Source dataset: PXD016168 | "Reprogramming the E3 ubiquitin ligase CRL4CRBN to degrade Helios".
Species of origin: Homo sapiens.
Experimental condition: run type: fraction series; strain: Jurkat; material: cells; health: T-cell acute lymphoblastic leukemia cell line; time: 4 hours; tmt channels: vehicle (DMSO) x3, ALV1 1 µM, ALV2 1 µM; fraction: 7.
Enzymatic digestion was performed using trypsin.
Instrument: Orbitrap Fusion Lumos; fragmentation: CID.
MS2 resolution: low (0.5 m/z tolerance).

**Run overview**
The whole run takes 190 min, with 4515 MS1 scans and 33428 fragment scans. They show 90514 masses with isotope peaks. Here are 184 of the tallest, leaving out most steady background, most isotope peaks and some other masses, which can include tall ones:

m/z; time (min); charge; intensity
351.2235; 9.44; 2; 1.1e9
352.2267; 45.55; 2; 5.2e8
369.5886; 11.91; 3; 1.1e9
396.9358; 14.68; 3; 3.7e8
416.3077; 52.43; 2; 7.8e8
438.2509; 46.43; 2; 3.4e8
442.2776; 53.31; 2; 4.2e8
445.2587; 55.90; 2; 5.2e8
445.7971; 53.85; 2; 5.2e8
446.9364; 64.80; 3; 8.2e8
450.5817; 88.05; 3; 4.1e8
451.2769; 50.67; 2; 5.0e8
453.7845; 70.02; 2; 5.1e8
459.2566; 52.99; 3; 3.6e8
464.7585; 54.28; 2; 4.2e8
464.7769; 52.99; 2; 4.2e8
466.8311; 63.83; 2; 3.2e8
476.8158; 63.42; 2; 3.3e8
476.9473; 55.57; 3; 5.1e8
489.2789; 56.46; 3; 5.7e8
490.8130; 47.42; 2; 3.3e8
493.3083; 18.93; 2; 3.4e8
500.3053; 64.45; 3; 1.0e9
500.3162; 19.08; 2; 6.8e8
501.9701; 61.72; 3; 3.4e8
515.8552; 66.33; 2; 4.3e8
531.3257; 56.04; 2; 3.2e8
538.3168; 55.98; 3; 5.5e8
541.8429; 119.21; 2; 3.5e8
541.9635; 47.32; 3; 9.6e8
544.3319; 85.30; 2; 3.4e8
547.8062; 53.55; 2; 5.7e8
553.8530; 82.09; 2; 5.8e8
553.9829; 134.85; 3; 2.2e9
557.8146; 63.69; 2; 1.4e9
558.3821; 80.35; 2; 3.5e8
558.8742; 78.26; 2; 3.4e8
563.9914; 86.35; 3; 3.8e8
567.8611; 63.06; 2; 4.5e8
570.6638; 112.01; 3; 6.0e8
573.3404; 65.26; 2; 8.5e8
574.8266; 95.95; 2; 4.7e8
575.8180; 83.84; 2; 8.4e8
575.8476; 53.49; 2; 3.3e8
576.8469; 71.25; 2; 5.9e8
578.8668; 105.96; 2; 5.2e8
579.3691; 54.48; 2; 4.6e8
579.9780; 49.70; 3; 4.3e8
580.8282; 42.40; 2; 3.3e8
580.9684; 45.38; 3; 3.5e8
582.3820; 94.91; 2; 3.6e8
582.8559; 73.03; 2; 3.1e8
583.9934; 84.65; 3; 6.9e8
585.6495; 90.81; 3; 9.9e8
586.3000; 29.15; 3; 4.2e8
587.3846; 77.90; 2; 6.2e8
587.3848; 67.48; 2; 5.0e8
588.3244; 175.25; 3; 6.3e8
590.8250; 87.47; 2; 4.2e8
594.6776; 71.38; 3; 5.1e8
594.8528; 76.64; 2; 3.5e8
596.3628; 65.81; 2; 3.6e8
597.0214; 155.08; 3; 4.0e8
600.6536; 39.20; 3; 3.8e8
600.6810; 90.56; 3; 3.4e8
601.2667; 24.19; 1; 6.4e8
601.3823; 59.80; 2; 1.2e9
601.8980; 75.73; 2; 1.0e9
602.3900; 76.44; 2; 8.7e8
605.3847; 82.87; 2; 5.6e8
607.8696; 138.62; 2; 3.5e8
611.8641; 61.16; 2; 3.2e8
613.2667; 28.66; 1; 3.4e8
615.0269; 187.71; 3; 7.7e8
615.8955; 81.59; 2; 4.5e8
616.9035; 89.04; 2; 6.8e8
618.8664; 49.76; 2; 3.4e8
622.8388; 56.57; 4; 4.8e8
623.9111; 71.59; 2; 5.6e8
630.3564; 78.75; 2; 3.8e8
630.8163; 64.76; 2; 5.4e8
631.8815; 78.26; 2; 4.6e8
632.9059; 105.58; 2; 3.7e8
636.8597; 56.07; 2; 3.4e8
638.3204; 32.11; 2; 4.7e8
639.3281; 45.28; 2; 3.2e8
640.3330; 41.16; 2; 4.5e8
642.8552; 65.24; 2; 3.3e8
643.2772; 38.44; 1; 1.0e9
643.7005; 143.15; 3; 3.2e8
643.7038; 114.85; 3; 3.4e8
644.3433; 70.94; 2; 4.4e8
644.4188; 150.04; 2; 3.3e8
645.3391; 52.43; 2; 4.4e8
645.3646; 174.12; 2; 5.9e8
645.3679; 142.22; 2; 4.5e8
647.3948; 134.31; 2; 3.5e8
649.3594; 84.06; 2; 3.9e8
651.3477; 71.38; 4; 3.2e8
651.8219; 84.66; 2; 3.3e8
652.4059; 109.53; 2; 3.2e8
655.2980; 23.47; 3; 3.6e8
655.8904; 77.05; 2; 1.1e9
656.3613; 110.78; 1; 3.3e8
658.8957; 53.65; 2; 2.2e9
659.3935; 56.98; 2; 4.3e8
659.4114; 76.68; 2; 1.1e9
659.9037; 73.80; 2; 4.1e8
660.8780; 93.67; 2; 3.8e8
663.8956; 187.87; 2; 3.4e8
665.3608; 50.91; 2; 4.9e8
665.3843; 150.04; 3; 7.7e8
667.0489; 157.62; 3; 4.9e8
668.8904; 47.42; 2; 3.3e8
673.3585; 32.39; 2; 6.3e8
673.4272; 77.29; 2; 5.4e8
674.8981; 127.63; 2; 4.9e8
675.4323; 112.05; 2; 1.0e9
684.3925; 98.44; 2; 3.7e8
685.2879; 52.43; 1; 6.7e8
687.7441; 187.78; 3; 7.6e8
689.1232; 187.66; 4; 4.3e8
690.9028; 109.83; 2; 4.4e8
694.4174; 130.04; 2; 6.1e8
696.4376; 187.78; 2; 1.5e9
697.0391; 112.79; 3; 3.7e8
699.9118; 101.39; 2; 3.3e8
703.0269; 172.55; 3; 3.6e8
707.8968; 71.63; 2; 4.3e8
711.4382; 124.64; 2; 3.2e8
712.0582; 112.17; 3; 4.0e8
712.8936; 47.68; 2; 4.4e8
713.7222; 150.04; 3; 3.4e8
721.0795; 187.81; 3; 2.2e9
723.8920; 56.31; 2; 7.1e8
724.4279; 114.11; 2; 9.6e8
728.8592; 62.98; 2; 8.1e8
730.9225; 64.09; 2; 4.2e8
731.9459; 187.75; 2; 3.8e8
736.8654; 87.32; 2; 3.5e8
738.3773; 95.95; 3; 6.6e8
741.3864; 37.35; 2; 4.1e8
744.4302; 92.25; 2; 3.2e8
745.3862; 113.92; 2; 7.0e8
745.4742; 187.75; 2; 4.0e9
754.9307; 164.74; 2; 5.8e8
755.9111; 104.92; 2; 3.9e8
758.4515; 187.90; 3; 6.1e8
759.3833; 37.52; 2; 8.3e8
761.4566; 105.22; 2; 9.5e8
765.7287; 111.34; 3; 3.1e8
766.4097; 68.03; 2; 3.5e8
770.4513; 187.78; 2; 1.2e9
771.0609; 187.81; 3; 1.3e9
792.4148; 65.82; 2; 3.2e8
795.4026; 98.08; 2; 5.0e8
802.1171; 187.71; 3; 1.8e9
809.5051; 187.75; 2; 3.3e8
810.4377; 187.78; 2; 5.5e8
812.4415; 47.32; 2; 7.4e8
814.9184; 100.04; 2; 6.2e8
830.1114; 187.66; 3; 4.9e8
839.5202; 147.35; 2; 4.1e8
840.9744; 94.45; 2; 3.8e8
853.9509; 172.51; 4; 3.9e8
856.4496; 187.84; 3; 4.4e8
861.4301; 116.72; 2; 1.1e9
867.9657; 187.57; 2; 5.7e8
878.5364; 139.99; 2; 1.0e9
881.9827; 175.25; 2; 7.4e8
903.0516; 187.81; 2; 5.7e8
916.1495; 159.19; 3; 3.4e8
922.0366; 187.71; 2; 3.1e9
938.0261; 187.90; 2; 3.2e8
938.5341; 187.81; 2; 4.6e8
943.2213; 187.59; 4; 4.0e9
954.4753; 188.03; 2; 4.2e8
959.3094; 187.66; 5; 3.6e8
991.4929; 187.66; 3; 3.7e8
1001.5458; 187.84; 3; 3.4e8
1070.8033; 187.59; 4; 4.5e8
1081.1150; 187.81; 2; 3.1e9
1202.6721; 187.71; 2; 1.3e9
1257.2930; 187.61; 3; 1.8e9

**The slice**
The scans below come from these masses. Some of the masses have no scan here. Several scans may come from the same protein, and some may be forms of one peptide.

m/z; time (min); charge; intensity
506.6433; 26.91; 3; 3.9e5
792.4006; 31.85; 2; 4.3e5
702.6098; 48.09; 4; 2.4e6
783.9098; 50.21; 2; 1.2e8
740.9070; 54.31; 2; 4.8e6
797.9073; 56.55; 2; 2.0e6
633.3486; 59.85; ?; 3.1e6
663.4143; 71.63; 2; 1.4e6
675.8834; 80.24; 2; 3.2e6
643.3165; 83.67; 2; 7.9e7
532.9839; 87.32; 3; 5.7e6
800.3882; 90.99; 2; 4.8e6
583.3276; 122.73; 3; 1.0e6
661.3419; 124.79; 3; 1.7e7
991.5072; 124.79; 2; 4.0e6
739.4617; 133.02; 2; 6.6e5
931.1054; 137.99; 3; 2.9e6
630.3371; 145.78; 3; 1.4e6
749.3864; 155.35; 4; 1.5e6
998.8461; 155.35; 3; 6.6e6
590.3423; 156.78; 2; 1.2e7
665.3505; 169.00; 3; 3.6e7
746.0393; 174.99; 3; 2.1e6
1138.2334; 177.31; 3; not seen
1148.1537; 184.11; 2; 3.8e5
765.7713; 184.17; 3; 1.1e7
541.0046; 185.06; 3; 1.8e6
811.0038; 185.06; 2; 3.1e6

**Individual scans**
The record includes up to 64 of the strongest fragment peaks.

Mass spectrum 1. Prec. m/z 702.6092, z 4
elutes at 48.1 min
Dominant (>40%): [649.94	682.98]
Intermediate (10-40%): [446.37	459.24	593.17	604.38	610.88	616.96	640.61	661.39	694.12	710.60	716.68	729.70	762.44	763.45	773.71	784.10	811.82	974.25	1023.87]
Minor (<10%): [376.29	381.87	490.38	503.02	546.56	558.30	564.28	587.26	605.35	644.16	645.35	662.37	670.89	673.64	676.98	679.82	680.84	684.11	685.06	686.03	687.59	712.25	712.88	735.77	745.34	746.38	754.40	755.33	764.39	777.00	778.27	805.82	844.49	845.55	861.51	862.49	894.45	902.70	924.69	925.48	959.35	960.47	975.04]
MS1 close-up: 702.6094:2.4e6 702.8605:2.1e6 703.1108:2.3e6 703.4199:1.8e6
Peptide call: (tmt)-NDVPVHLSC(cam)GDEHSAVVTGNNK(tmt)
ID confidence: 99%
Source protein: X-linked retinitis pigmentosa GTPase regulator (RPGR, Q92834)
Peak identities: 376.29 [y1], 446.37 [b6²⁺], 459.24 [b2], 490.38 [y2], 503.02 [b7²⁺], 558.30 [b3], 604.38 [y3], 605.35 [y3 isotope], 616.96 [b15³⁺], 649.94 [b16³⁺], 661.39 [y4], 662.37 [y4 isotope], 682.98 [b17³⁺], 716.68 [b18³⁺], 754.40 [b5], 755.33 [b5 isotope], 762.44 [y5], 763.45 [y5 isotope], 773.71 [b20³⁺], 777.00 [b12²⁺], 844.49 [y6-NH3], 845.55 [b13²⁺], 861.51 [y6], 862.49 [y6 isotope], 974.25 [b16²⁺]

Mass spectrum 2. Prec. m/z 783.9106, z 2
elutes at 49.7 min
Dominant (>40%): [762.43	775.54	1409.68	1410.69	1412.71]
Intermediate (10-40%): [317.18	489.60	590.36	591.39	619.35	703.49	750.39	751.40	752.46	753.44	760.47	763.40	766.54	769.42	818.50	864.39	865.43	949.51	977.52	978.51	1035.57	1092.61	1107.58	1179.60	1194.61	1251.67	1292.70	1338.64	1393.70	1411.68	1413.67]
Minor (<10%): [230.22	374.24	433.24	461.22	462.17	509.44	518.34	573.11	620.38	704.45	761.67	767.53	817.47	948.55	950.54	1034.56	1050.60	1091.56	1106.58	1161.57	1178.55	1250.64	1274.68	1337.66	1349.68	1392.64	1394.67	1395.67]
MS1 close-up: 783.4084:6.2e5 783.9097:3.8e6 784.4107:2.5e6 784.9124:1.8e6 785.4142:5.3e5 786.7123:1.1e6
Peptide call: (tmt)-SGSGTMNLGGSLTR
ID confidence: 99%
Source protein: F-actin-capping protein subunit beta (CAPZB, P47756)
Peak identities: 317.18 [b1], 374.24 [b2], 433.24 [a3], 461.22 [b3], 518.34 [b4], 590.36 [y6], 619.35 [b5], 620.38 [b5 isotope], 703.49 [y7], 750.39 [b6], 817.47 [y8], 864.39 [b7], 948.55 [y9], 949.51 [a8], 977.52 [b8], 1034.56 [b9], 1091.56 [b10], 1106.58 [y11], 1161.57 [b11-NH3], 1178.55 [b11], 1250.64 [y13], 1274.68 [b12-NH3], 1392.64 [b13]

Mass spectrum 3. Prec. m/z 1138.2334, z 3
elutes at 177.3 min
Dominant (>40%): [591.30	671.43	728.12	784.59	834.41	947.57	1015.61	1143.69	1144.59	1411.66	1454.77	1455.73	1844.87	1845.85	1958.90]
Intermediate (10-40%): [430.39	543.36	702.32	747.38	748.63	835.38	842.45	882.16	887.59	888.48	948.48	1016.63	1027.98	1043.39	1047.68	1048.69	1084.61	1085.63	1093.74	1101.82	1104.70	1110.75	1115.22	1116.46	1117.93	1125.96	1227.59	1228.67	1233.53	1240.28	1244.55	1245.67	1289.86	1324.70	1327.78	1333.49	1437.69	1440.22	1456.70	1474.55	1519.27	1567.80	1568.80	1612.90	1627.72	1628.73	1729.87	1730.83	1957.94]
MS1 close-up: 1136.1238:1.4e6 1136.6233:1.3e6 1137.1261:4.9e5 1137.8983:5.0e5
Peptide call: (tmt)-SLLQSEQQPSWTDDLPLC(cam)HLSGVGSASNR with an M+1 precursor
ID confidence: 95%
Source protein: TGF-beta-activated kinase 1 and MAP3K7-binding protein 1 (TAB1, Q15750)
Peak identities: 430.39 [b2], 543.36 [b3], 591.30 [y6], 671.43 [b4], 728.12 [y14²⁺], 747.38 [y8], 784.59 [y15²⁺], 834.41 [y9], 835.38 [y9 isotope], 887.59 [b6], 888.48 [b6 isotope], 947.57 [y10], 948.48 [y10 isotope], 1015.61 [b7], 1016.63 [b7 isotope], 1027.98 [b16²⁺], 1043.39 [y19²⁺], 1084.61 [y11], 1085.63 [y11 isotope], 1143.69 [b8], 1144.59 [b8 isotope], 1227.59 [y12-NH3], 1228.67 [y12-NH3 isotope], 1233.53 [b19²⁺], 1244.55 [y12], 1289.86 [b20²⁺], 1327.78 [y24²⁺ or b10], 1333.49 [b21²⁺], 1411.66 [b23²⁺], 1437.69 [y14-NH3], 1454.77 [y14], 1455.73 [y14 isotope], 1567.80 [y15], 1568.80 [y15 isotope], 1729.87 [b13], 1730.83 [b13 isotope], 1844.87 [b14], 1845.85 [b14 isotope], 1957.94 [b15], 1958.90 [b15 isotope]

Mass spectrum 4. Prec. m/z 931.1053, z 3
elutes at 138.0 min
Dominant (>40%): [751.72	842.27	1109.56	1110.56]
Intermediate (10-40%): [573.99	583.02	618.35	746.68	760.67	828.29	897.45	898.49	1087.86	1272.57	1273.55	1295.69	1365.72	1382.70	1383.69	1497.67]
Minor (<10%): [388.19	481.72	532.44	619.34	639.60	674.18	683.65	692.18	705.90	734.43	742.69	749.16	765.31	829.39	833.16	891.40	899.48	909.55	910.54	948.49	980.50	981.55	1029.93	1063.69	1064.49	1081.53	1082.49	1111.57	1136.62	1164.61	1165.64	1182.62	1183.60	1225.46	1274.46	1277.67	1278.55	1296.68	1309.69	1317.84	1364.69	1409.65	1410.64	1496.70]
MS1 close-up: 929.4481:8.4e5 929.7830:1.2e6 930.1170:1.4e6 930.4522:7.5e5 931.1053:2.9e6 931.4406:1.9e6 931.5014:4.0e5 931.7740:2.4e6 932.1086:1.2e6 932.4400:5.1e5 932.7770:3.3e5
Peptide call: (tmt)-LC(cam)DFGSATTISHYPDYSWSAQR
ID confidence: 99%
Source protein: Cyclin-G-associated kinase (GAK, O14976)
Peak identities: 618.35 [b3], 619.34 [b3 isotope], 734.43 [y6], 751.72 [b12-H2O²⁺], 760.67 [b12²⁺], 765.31 [b4], 842.27 [b13²⁺], 891.40 [b6-H2O], 897.45 [y7], 898.49 [y7 isotope], 909.55 [b6], 910.54 [b6 isotope], 980.50 [b7], 981.55 [b7 isotope], 1081.53 [b8], 1082.49 [b8 isotope], 1087.86 [y19²⁺], 1109.56 [y9], 1110.56 [y9 isotope], 1164.61 [b9-H2O], 1182.62 [b9], 1183.60 [b9 isotope], 1272.57 [y10], 1277.67 [b10-H2O], 1278.55 [b10-H2O isotope], 1295.69 [b10], 1296.68 [b10 isotope], 1364.69 [b11-H2O], 1382.70 [b11], 1383.69 [b11 isotope], 1409.65 [y11], 1410.64 [y11 isotope], 1496.70 [y12]

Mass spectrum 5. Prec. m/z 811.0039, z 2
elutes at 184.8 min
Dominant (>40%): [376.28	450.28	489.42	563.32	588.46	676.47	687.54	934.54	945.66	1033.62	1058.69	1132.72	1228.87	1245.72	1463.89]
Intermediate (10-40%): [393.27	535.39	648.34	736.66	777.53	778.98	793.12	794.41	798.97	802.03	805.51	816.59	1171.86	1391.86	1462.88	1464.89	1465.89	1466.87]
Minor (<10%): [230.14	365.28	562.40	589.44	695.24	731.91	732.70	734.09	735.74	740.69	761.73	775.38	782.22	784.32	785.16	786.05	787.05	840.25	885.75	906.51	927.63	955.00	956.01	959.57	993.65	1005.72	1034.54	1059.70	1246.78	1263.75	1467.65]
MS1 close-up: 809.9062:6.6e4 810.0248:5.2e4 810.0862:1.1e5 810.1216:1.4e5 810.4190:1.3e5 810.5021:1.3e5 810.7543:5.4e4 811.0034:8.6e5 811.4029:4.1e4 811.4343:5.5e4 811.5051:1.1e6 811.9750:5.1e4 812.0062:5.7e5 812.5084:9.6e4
Peptide call: (tmt)-YGIIEEVVIK(tmt)
ID confidence: 99%
Source protein: Putative RNA-binding protein 15B (RBM15B, Q8NDT2)
Peak identities: 365.28 [a1], 376.28 [y1], 393.27 [b1], 450.28 [b2], 489.42 [y2], 535.39 [a3], 563.32 [b3], 588.46 [y3], 589.44 [y3 isotope], 648.34 [a4], 676.47 [b4], 687.54 [y4], 777.53 [a5], 802.03 [precursor-H2O²⁺], 805.51 [b5], 816.59 [y5], 906.51 [a6], 927.63 [y6-H2O], 934.54 [b6], 945.66 [y6], 1033.62 [b7], 1034.54 [b7 isotope], 1058.69 [y7], 1059.70 [y7 isotope], 1132.72 [b8], 1171.86 [y8], 1228.87 [y9], 1245.72 [b9], 1246.78 [b9 isotope]

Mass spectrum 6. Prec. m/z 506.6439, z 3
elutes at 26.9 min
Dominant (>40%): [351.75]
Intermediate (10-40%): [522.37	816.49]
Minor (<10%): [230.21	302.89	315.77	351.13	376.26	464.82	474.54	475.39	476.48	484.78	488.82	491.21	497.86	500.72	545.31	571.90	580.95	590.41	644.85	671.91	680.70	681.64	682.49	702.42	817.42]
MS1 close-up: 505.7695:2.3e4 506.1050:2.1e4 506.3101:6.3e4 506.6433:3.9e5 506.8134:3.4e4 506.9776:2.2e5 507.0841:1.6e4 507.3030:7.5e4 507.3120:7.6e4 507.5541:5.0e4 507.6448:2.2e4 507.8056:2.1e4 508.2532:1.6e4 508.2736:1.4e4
Peptide call: (tmt)-K(tmt)DPEDVK(tmt)
ID confidence: 95%
Source protein: Sorting nexin-15 (SNX15, Q9NRS6)
Peak identities: 351.13 [y4-H2O²⁺], 351.75 [b2²⁺], 475.39 [y2], 476.48 [y2 isotope], 522.37 [b5²⁺], 816.49 [y5], 817.42 [y5 isotope]

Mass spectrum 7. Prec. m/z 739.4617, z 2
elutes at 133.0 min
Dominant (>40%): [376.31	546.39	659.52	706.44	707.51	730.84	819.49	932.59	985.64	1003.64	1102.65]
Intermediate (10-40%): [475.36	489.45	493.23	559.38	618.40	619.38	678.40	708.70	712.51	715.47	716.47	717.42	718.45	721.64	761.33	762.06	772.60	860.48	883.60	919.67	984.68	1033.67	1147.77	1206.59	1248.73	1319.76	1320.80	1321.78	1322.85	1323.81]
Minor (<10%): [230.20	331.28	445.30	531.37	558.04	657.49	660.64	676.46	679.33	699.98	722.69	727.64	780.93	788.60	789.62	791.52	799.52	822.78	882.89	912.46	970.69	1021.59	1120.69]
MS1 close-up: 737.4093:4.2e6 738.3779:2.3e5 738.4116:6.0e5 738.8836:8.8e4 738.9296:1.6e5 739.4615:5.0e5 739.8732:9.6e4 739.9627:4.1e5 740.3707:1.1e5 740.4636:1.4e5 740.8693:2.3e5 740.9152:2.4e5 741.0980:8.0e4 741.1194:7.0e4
Peptide call: (tmt)-TNNFIIAVK(tmt)
ID confidence: 99%
Source protein: Glutathione hydrolase 7 (GGT7, Q9UJ14)
Peak identities: 331.28 [b1], 376.31 [y1], 445.30 [b2], 475.36 [y2], 531.37 [a3], 546.39 [y3], 559.38 [b3], 659.52 [y4], 660.64 [y4 isotope], 678.40 [a4], 706.44 [b4], 730.84 [precursor-H2O²⁺], 772.60 [y5], 791.52 [a5], 819.49 [b5], 919.67 [y6], 932.59 [b6], 985.64 [b7-H2O], 1003.64 [b7], 1033.67 [y7], 1102.65 [b8], 1147.77 [y8]

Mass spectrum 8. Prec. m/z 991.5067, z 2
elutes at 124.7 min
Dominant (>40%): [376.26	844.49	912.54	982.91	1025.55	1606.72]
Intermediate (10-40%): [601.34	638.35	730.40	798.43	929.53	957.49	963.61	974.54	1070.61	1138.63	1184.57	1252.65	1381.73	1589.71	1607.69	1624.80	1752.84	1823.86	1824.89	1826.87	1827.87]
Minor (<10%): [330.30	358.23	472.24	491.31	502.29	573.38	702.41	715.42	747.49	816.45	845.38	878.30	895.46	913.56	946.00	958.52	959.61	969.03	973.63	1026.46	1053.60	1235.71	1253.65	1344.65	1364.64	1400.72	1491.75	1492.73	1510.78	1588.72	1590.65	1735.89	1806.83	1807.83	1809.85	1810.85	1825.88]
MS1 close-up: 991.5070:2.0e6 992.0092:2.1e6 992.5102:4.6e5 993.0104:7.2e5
Peptide call: (tmt)-QNEENILNC(cam)FDK(tmt)
ID confidence: 99%
Source protein: Pre-mRNA-processing factor 39 (PRPF39, Q86UA1)
Peak identities: 330.30 [a1], 358.23 [b1], 376.26 [y1], 472.24 [b2], 491.31 [y2], 573.38 [a3], 601.34 [b3], 638.35 [y3], 702.41 [a4], 730.40 [b4], 798.43 [y4], 816.45 [a5], 844.49 [b5], 845.38 [b5 isotope], 895.46 [y5-NH3], 912.54 [y5], 913.56 [y5 isotope], 929.53 [a6], 957.49 [b6], 958.52 [b6 isotope], 982.91 [precursor-H2O²⁺], 1025.55 [y6], 1026.46 [y6 isotope], 1053.60 [b7-NH3], 1070.61 [b7], 1138.63 [y7], 1184.57 [b8], 1235.71 [y8-NH3], 1252.65 [y8], 1253.65 [y8 isotope], 1344.65 [b9], 1364.64 [y9-NH3], 1381.73 [y9], 1491.75 [b10], 1510.78 [y10], 1588.72 [b11-H2O], 1589.71 [b11-NH3], 1590.65 [b11-NH3 isotope], 1606.72 [b11], 1607.69 [b11 isotope], 1624.80 [y11]

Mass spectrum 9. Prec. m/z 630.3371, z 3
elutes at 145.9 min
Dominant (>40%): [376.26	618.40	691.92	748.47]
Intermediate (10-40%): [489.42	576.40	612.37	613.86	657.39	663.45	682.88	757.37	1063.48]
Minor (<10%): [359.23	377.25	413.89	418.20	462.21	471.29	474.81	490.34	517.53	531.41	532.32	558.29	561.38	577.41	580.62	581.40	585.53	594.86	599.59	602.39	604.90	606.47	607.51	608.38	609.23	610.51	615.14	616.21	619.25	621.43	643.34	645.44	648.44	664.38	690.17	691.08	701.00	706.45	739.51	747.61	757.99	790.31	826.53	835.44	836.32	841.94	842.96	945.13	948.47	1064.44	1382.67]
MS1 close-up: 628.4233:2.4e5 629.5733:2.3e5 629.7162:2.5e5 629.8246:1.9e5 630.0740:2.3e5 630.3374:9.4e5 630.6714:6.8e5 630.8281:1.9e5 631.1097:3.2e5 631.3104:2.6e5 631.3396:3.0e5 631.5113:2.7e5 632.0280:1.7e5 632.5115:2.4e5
Peptide call: (tmt)-EEAFEIDYSSLK(tmt)
ID confidence: 99%
Source protein: Structural maintenance of chromosomes protein 1B (SMC1B, Q8NDV3)
Peak identities: 376.26 [y1], 377.25 [y1 isotope], 413.89 [y5²⁺], 462.21 [y6-H2O²⁺], 474.81 [b6²⁺], 489.42 [y2], 490.34 [y2 isotope], 532.32 [b7²⁺], 558.29 [y3-H2O], 576.40 [y3], 577.41 [y3 isotope], 613.86 [b8²⁺], 645.44 [y4-H2O], 648.44 [b9-H2O²⁺], 663.45 [y4], 664.38 [y4 isotope], 691.92 [b10-H2O²⁺], 701.00 [b10²⁺], 706.45 [b4], 748.47 [b11-H2O²⁺], 826.53 [y5], 835.44 [b5], 836.32 [b5 isotope], 948.47 [b6], 1063.48 [b7], 1064.44 [b7 isotope], 1382.67 [b10-H2O]

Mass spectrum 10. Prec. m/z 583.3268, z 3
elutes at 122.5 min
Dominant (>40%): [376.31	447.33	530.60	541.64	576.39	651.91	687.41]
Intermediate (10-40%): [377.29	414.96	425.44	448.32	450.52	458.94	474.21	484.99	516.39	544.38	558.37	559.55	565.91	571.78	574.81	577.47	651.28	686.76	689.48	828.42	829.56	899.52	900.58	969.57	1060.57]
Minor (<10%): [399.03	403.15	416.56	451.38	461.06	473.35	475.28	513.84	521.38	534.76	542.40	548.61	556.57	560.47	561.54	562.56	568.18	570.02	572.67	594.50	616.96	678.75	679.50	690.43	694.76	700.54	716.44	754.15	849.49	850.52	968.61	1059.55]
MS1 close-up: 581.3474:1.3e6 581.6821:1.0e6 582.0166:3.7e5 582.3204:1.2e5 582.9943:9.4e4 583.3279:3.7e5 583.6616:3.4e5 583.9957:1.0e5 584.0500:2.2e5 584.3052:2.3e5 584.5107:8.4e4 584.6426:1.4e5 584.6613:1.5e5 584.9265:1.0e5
Peptide call: (tmt)-EEINIAC(cam)IEAK(tmt)
ID confidence: 99%
Source protein: Alpha-catulin (CTNNAL1, Q9UBT7)
Peak identities: 376.31 [y1], 377.29 [y1 isotope], 414.96 [b5²⁺], 425.44 [y5²⁺], 447.33 [y2], 448.32 [y2 isotope], 450.52 [b6²⁺], 461.06 [y6²⁺], 521.38 [b7-H2O²⁺], 530.60 [b7²⁺], 558.37 [y3-H2O], 574.81 [y8²⁺], 576.39 [y3], 651.28 [b9²⁺], 689.48 [y4], 828.42 [b5], 849.49 [y5], 899.52 [b6], 1059.55 [b7]

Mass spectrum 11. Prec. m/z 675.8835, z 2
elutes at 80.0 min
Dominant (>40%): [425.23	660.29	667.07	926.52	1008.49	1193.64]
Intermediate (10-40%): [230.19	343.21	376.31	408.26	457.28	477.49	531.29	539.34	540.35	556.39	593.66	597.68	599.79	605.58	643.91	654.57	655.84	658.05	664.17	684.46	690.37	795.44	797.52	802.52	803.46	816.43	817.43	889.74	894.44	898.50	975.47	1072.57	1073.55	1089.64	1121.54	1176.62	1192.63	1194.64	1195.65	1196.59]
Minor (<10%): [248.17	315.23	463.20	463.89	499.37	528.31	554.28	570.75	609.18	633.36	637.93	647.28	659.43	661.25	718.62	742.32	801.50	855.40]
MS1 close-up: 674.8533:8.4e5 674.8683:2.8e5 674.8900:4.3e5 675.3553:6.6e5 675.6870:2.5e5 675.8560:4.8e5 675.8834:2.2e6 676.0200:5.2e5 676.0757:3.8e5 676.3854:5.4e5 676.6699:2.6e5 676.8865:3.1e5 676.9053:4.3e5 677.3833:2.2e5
Peptide call: (tmt)-LNVQLEYSR
ID confidence: 99%
Source protein: Structural maintenance of chromosomes protein 1B (SMC1B, Q8NDV3)
Peak identities: 315.23 [a1], 343.21 [b1], 425.23 [y3], 457.28 [b2], 528.31 [a3], 539.34 [b3-NH3], 554.28 [y4], 556.39 [b3], 667.07 [precursor-H2O²⁺], 684.46 [b4], 795.44 [y6], 797.52 [b5], 894.44 [y7], 926.52 [b6], 1008.49 [y8], 1072.57 [b7-NH3], 1073.55 [b7-NH3 isotope], 1089.64 [b7], 1176.62 [b8]

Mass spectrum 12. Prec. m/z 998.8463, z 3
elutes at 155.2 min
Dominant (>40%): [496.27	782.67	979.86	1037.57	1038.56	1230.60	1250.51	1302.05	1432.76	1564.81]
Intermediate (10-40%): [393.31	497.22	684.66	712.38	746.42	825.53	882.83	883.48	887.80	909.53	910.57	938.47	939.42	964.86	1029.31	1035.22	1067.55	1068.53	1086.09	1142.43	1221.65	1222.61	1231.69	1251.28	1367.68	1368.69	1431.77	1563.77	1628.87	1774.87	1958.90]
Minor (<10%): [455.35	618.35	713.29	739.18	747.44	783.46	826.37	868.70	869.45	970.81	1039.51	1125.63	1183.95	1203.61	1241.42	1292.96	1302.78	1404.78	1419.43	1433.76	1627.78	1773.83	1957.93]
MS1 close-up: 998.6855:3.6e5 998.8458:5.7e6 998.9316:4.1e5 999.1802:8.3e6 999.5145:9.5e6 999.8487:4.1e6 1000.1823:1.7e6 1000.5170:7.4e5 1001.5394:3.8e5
Peptide call: (tmt)-YPQQYQPSPLPVHYELLTDGYTR
ID confidence: 99%
Source protein: Putative RNA-binding protein 15B (RBM15B, Q8NDT2)
Peak identities: 393.31 [b1], 455.35 [b5²⁺], 496.27 [y4], 497.22 [y4 isotope], 618.35 [b3], 684.66 [y11²⁺], 712.38 [y6], 713.29 [y6 isotope], 746.42 [b4], 747.44 [b4 isotope], 782.67 [y13²⁺], 825.53 [y7], 826.37 [y7 isotope], 882.83 [b13²⁺], 887.80 [y15²⁺], 909.53 [b5], 910.57 [b5 isotope], 938.47 [y8], 939.42 [y8 isotope], 964.86 [b14²⁺], 979.86 [y17²⁺], 1029.31 [b15²⁺], 1037.57 [b6], 1038.56 [b6 isotope], 1067.55 [y9], 1068.53 [y9 isotope], 1142.43 [b17²⁺], 1203.61 [b8-H2O], 1221.65 [b8], 1222.61 [b8 isotope], 1230.60 [y10], 1231.69 [y10 isotope], 1241.42 [b19-H2O²⁺], 1250.51 [b19²⁺], 1302.05 [y22²⁺], 1367.68 [y11], 1368.69 [y11 isotope], 1431.77 [b10], 1432.76 [b10 isotope], 1563.77 [y13], 1564.81 [y13 isotope], 1627.78 [b12], 1773.83 [y15], 1957.93 [y17]

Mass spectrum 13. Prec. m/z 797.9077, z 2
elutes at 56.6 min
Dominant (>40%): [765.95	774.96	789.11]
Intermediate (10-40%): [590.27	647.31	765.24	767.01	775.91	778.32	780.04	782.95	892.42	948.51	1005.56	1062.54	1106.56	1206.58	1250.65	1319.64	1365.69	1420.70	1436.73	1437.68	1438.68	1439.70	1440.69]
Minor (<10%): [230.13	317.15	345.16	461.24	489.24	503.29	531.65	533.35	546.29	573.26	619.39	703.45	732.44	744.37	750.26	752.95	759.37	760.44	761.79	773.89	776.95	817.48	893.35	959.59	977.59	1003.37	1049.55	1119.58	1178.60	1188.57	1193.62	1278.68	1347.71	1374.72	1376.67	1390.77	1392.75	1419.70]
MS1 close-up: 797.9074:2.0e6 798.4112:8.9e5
Relative to scan 2, this peptide measures about 27.99 Da heavier. Recurring here: scan 2's y6, y7, y8, y9, y11 and y13. Shifted by that mass: that scan's b1 to 345.16, b3 to 489.24, b4 to 546.29, b5 to 647.31, b6 to 778.32.
Peptide call: (tmt)-S(fo)GSGTMNLGGSLTR
ID confidence: 75%
Other possibilities: (tmt)-SGS(fo)GTMNLGGSLTR, probability 10%
Same sequence; the site is what is uncertain.
Source protein: F-actin-capping protein subunit beta (CAPZB, P47756)
Peak identities, taking the likeliest candidate: 317.15 [a1], 345.16 [b1], 461.24 [a3], 489.24 [b3], 533.35 [y5], 546.29 [b4], 573.26 [y6-NH3], 590.27 [y6], 619.39 [a5], 647.31 [b5], 703.45 [y7], 778.32 [b6], 789.11 [precursor-H2O²⁺], 817.48 [y8], 892.42 [b7], 893.35 [b7 isotope], 948.51 [y9], 977.59 [a8], 1005.56 [b8], 1049.55 [y10], 1062.54 [b9], 1106.56 [y11], 1119.58 [b10], 1178.60 [a11], 1188.57 [b11-H2O], 1193.62 [y12], 1206.58 [b11], 1250.65 [y13], 1319.64 [b12], 1392.75 [a13], 1420.70 [b13]

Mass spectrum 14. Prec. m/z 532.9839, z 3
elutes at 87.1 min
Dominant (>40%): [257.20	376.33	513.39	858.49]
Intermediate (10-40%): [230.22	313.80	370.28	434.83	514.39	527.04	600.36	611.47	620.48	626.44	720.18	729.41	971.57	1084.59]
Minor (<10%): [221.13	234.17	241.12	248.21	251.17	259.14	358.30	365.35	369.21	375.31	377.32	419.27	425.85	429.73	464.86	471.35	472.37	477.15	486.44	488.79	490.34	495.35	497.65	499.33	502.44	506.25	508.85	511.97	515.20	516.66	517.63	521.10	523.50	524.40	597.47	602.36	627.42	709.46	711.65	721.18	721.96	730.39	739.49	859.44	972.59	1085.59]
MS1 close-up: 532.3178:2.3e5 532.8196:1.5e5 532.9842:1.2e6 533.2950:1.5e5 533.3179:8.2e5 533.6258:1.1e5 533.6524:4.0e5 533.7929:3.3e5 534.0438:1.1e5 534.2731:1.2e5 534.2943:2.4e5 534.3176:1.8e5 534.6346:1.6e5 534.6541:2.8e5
Peptide call: (tmt)-QIEEEILHK(tmt)
ID confidence: 99%
Source protein: Structural maintenance of chromosomes protein 1B (SMC1B, Q8NDV3)
Peak identities: 257.20 [y2²⁺], 313.80 [y3²⁺], 365.35 [b4²⁺], 370.28 [y4²⁺], 376.33 [y1], 377.32 [y1 isotope], 429.73 [b5²⁺], 434.83 [y5²⁺], 471.35 [b2], 472.37 [b2 isotope], 486.44 [b6²⁺], 495.35 [y2-H2O], 499.33 [y6²⁺], 513.39 [y2], 514.39 [y2 isotope], 527.04 [precursor-H2O³⁺], 600.36 [b3], 611.47 [b8²⁺ or y8-H2O²⁺], 620.48 [y8²⁺], 626.44 [y3], 627.42 [y3 isotope], 729.41 [b4], 730.39 [b4 isotope], 739.49 [y4], 858.49 [b5], 859.44 [b5 isotope], 971.57 [b6], 972.59 [b6 isotope], 1084.59 [b7], 1085.59 [b7 isotope]

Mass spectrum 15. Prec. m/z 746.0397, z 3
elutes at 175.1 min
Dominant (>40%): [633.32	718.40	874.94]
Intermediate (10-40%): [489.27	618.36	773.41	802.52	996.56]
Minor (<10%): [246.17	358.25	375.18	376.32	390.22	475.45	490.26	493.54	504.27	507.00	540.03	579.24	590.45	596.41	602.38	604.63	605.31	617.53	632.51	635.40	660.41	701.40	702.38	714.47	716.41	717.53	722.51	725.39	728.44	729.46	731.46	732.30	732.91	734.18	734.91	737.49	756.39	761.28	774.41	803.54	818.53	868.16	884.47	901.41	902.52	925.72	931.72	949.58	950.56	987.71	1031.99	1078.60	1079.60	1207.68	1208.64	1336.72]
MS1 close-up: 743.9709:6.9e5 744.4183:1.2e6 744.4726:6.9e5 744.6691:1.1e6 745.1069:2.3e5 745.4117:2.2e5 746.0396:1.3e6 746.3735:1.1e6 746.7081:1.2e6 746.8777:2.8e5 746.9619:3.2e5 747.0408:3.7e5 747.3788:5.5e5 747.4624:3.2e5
Peptide call: (tmt)-MLWAAFEEQQGNINEAR
ID confidence: 99%
Source protein: Pre-mRNA-processing factor 39 (PRPF39, Q86UA1)
Peak identities: 246.17 [y2], 358.25 [y3-NH3], 375.18 [y3], 489.27 [y4], 490.26 [y4 isotope], 602.38 [y5], 632.51 [a3], 660.41 [b3], 714.47 [b4-NH3], 716.41 [y6], 717.53 [y6 isotope], 731.46 [b4], 756.39 [y7-NH3], 773.41 [y7], 774.41 [y7 isotope], 802.52 [b5], 884.47 [y8-NH3], 901.41 [y8], 902.52 [y8 isotope], 949.58 [b6], 1078.60 [b7], 1207.68 [b8]

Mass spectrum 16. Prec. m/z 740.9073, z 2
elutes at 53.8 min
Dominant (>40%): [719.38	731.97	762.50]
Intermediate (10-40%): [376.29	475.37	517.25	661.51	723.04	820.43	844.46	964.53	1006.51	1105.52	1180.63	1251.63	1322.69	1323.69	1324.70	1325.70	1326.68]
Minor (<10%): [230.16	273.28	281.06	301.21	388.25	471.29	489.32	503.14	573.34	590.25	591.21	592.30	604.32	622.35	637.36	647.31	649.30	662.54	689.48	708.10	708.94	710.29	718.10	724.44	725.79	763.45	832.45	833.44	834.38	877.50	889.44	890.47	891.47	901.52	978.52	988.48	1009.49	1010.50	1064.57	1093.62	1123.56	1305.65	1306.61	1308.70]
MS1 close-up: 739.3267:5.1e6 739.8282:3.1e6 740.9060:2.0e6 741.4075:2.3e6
Peptide call: (tmt)-ASESDTWVK(tmt)
ID confidence: 99%
Source protein: Ubiquitin-associated and SH3 domain-containing protein A (UBASH3A, P57075)
Peak identities: 273.28 [a1], 301.21 [b1], 376.29 [y1], 388.25 [b2], 475.37 [y2], 489.32 [a3], 517.25 [b3], 604.32 [b4], 661.51 [y3], 662.54 [y3 isotope], 719.38 [b5], 731.97 [precursor-H2O²⁺], 762.50 [y4], 763.45 [y4 isotope], 820.43 [b6], 877.50 [y5], 964.53 [y6], 978.52 [a7], 988.48 [b7-H2O], 1006.51 [b7], 1093.62 [y7], 1105.52 [b8], 1180.63 [y8]

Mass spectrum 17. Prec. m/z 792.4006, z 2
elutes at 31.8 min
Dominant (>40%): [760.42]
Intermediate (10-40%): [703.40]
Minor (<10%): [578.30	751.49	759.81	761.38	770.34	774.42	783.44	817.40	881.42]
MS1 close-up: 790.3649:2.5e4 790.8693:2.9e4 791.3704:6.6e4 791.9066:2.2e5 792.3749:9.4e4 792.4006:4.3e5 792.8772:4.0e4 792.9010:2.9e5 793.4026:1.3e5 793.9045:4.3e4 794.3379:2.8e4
Peptide call: (tmt)-SGSGTM(ox)N(deam)LGGSLTR
ID confidence: 50%
Source protein: F-actin-capping protein subunit beta (CAPZB, P47756), if the peptide is right
Peak identities: 703.40 [y7], 783.44 [precursor-H2O²⁺], 881.42 [b7]

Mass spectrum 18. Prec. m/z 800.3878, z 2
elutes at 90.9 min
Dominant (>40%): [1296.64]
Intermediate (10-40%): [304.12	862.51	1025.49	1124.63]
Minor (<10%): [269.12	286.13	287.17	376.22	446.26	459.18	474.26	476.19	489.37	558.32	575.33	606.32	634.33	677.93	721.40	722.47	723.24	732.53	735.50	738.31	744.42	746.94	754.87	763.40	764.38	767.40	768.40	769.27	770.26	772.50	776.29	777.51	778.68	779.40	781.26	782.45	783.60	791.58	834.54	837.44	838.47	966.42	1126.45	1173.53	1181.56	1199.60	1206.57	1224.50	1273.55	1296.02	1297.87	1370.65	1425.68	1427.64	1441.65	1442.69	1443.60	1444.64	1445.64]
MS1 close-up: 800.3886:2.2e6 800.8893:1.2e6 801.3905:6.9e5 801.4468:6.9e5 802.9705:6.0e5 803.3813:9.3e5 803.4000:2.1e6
Peptide call: (tmt)-PFC(cam)EVYVGDER
ID confidence: 99%
Source protein: Cyclin-G-associated kinase (GAK, O14976)
Peak identities: 304.12 [y2], 459.18 [y4-NH3], 474.26 [b2], 476.19 [y4], 575.33 [y5], 634.33 [b3], 735.50 [a4], 738.31 [y6], 763.40 [b4], 764.38 [b4 isotope], 791.58 [precursor-H2O²⁺], 837.44 [y7], 838.47 [y7 isotope], 862.51 [b5], 966.42 [y8], 1025.49 [b6], 1124.63 [b7], 1126.45 [y9], 1181.56 [b8], 1273.55 [y10], 1296.64 [b9], 1425.68 [b10]

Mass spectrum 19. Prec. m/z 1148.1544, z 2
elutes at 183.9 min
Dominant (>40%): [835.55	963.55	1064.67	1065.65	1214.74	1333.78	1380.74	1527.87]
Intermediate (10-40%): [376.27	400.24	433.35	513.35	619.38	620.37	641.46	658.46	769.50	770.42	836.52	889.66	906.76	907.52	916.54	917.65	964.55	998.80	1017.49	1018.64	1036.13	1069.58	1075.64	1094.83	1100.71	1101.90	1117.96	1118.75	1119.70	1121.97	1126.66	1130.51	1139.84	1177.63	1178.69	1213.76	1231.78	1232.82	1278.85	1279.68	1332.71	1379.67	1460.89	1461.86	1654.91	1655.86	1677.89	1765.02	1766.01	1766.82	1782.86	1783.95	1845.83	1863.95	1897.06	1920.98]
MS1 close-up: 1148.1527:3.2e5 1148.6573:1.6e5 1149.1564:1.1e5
Peptide call: (tmt)-GLIQQFTTITGASESVGK(tmt)
ID confidence: 99%
Source protein: UBX domain-containing protein 7 (UBXN7, O94888)
Peak identities: 376.27 [y1], 400.24 [b2], 433.35 [y2], 513.35 [b3], 619.38 [y4], 641.46 [b4], 769.50 [b5], 770.42 [b5 isotope], 835.55 [y6], 836.52 [y6 isotope], 916.54 [b6], 963.55 [y8], 1017.49 [b7], 1064.67 [y9], 1065.65 [y9 isotope], 1100.71 [b8-H2O], 1101.90 [b8-H2O isotope], 1118.75 [b8], 1177.63 [y10], 1213.76 [b9-H2O], 1214.74 [b9-NH3], 1231.78 [b9], 1278.85 [y11], 1279.68 [y11 isotope], 1332.71 [b10], 1379.67 [y12], 1460.89 [b12], 1654.91 [y14], 1765.02 [y15-H2O], 1766.01 [y15-H2O isotope], 1782.86 [y15]

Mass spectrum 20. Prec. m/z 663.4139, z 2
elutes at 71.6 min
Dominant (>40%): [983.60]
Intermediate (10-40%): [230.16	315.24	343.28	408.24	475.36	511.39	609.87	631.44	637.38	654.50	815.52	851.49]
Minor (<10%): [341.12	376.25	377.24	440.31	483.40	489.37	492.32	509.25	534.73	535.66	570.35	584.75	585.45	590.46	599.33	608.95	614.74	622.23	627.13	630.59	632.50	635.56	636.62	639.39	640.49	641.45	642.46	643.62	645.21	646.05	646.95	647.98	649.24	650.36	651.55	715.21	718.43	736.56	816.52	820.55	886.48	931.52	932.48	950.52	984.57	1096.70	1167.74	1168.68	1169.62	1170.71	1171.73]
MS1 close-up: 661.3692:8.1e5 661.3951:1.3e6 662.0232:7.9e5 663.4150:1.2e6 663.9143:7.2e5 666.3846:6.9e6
Peptide call: (tmt)-LPAPGADVK(tmt)
ID confidence: 99%
Source protein: Histone-lysine N-methyltransferase EHMT1 (EHMT1, Q9H9B1)
Peak identities: 315.24 [a1], 343.28 [b1], 376.25 [y1], 377.24 [y1 isotope], 408.24 [y6²⁺], 440.31 [b2], 475.36 [y2], 483.40 [a3], 492.32 [y8²⁺], 511.39 [b3], 637.38 [a5], 654.50 [precursor-H2O²⁺], 736.56 [b6], 815.52 [y6], 816.52 [y6 isotope], 851.49 [b7], 886.48 [y7], 932.48 [b8-H2O], 950.52 [b8], 983.60 [y8], 984.57 [y8 isotope]

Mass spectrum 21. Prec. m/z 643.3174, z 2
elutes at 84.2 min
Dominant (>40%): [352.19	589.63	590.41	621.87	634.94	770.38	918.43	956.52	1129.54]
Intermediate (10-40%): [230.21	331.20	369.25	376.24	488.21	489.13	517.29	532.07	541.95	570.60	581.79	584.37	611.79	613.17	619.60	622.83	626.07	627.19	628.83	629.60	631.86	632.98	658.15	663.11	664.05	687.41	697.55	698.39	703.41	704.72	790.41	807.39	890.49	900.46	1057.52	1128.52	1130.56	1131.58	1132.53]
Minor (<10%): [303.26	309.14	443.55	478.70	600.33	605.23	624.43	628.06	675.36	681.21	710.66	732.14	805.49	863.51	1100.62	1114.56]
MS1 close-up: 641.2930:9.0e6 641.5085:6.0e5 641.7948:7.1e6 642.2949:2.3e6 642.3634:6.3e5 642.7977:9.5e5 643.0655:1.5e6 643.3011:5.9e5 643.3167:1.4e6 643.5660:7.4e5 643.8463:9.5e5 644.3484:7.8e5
Peptide call: no reliable match

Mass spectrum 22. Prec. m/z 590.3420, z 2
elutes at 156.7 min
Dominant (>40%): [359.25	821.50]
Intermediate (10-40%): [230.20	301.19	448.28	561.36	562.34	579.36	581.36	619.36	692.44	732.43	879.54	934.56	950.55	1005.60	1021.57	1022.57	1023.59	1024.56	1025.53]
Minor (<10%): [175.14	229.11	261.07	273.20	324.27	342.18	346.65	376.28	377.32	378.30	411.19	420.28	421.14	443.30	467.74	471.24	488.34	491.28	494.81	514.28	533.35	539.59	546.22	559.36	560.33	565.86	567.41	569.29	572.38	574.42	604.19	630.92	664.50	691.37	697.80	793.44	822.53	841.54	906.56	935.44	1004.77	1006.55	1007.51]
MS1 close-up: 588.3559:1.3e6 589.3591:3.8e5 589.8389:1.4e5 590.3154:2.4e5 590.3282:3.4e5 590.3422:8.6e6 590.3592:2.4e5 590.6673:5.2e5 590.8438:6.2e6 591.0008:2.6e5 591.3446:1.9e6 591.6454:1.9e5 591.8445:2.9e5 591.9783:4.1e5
Peptide call: (tmt)-AFLMELAR
ID confidence: 99%
Source protein: DNA nucleotidylexotransferase (DNTT, P04053)
Peak identities: 175.14 [y1], 229.11 [y2-NH3], 273.20 [a1], 301.19 [b1], 342.18 [y3-NH3], 359.25 [y3], 420.28 [a2], 448.28 [b2], 488.34 [y4], 533.35 [a3], 561.36 [b3], 581.36 [precursor-H2O²⁺], 619.36 [y5], 692.44 [b4], 732.43 [y6], 793.44 [a5], 821.50 [b5], 822.53 [b5 isotope], 879.54 [y7], 906.56 [a6], 934.56 [b6], 935.44 [b6 isotope], 1005.60 [b7], 1006.55 [b7 isotope]

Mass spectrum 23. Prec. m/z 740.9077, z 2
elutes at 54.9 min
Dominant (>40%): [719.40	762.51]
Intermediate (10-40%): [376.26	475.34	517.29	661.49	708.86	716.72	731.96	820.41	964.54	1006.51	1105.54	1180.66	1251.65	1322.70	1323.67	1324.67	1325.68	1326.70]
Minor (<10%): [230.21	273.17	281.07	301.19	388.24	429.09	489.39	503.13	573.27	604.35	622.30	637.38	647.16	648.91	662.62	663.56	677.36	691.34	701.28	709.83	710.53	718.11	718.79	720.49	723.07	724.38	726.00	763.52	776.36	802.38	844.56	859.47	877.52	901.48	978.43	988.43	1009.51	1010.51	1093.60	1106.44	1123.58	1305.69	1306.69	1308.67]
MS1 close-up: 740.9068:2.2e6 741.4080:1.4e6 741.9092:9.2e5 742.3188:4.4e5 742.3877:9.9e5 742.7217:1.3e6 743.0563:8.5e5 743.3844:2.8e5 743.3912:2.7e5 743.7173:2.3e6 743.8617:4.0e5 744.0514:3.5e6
The same precursor as scan 16. Recurring here: scan 16's y1, y2, y3, y4, y5, y6, y7 and y8.
Peptide call: (tmt)-ASESDTWVK(tmt)
ID confidence: 99%
Source protein: Ubiquitin-associated and SH3 domain-containing protein A (UBASH3A, P57075)
Peak identities: 273.17 [a1], 301.19 [b1], 376.26 [y1], 388.24 [b2], 475.34 [y2], 489.39 [a3], 517.29 [b3], 604.35 [b4], 661.49 [y3], 662.62 [y3 isotope], 691.34 [a5], 701.28 [b5-H2O], 719.40 [b5], 720.49 [b5 isotope], 731.96 [precursor-H2O²⁺], 762.51 [y4], 763.52 [y4 isotope], 802.38 [b6-H2O], 820.41 [b6], 859.47 [y5-H2O], 877.52 [y5], 964.54 [y6], 988.43 [b7-H2O], 1006.51 [b7], 1093.60 [y7], 1105.54 [b8], 1106.44 [b8 isotope], 1180.66 [y8]

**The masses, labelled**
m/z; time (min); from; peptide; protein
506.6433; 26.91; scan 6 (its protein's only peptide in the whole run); (tmt)-K(tmt)DPEDVK(tmt); SNX15 (rests on one peptide)
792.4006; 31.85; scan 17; (tmt)-SGSGTM(ox)N(deam)LGGSLTR (uncertain); CAPZB, if the peptide is right
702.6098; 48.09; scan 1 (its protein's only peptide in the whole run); (tmt)-NDVPVHLSC(cam)GDEHSAVVTGNNK(tmt); RPGR (rests on one peptide)
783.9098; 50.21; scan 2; (tmt)-SGSGTMNLGGSLTR; CAPZB
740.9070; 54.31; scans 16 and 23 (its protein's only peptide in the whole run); (tmt)-ASESDTWVK(tmt); UBASH3A (rests on one peptide)
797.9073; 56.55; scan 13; (tmt)-S(fo)GSGTMNLGGSLTR (site uncertain); CAPZB
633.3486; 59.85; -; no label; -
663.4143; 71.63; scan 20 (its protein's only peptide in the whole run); (tmt)-LPAPGADVK(tmt); EHMT1 (rests on one peptide)
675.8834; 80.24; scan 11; (tmt)-LNVQLEYSR; SMC1B
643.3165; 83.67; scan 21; no label; -
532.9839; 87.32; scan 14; (tmt)-QIEEEILHK(tmt); SMC1B
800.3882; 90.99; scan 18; (tmt)-PFC(cam)EVYVGDER; GAK
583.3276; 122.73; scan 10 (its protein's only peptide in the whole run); (tmt)-EEINIAC(cam)IEAK(tmt); CTNNAL1 (rests on one peptide)
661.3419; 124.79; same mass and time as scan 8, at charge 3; (tmt)-QNEENILNC(cam)FDK(tmt); PRPF39
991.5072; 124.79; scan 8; (tmt)-QNEENILNC(cam)FDK(tmt); PRPF39
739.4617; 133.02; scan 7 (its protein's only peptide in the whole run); (tmt)-TNNFIIAVK(tmt); GGT7 (rests on one peptide)
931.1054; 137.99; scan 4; (tmt)-LC(cam)DFGSATTISHYPDYSWSAQR; GAK
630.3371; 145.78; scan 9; (tmt)-EEAFEIDYSSLK(tmt); SMC1B
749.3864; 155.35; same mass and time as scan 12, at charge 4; (tmt)-YPQQYQPSPLPVHYELLTDGYTR; RBM15B
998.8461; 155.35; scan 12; (tmt)-YPQQYQPSPLPVHYELLTDGYTR; RBM15B
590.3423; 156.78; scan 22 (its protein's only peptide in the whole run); (tmt)-AFLMELAR; DNTT (rests on one peptide)
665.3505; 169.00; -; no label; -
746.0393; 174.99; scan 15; (tmt)-MLWAAFEEQQGNINEAR; PRPF39
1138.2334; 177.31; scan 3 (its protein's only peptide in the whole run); (tmt)-SLLQSEQQPSWTDDLPLC(cam)HLSGVGSASNR with an M+1 precursor; TAB1 (rests on one peptide)
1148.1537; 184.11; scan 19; (tmt)-GLIQQFTTITGASESVGK(tmt); UBXN7
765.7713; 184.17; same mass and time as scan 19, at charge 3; (tmt)-GLIQQFTTITGASESVGK(tmt); UBXN7
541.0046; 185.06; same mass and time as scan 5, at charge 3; (tmt)-YGIIEEVVIK(tmt); RBM15B
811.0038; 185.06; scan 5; (tmt)-YGIIEEVVIK(tmt); RBM15B

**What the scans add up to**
- Scans 4 and 18: 2 peptides of Cyclin-G-associated kinase (GAK, O14976). These scans cover residues 189-210 and 597-607 of its 1311 residues.
- Scans 5 and 12: 2 peptides of Putative RNA-binding protein 15B (RBM15B, Q8NDT2). These scans cover residues 360-369 and 497-519 of its 890 residues.
- Scans 8 and 15: 2 peptides of Pre-mRNA-processing factor 39 (PRPF39, Q86UA1). These scans cover residues 425-441 and 544-555 of its 669 residues.
- Scans 9, 11 and 14: 3 peptides of Structural maintenance of chromosomes protein 1B (SMC1B, Q8NDV3). These scans cover residues 353-361, 817-825 and 972-983 of its 1235 residues.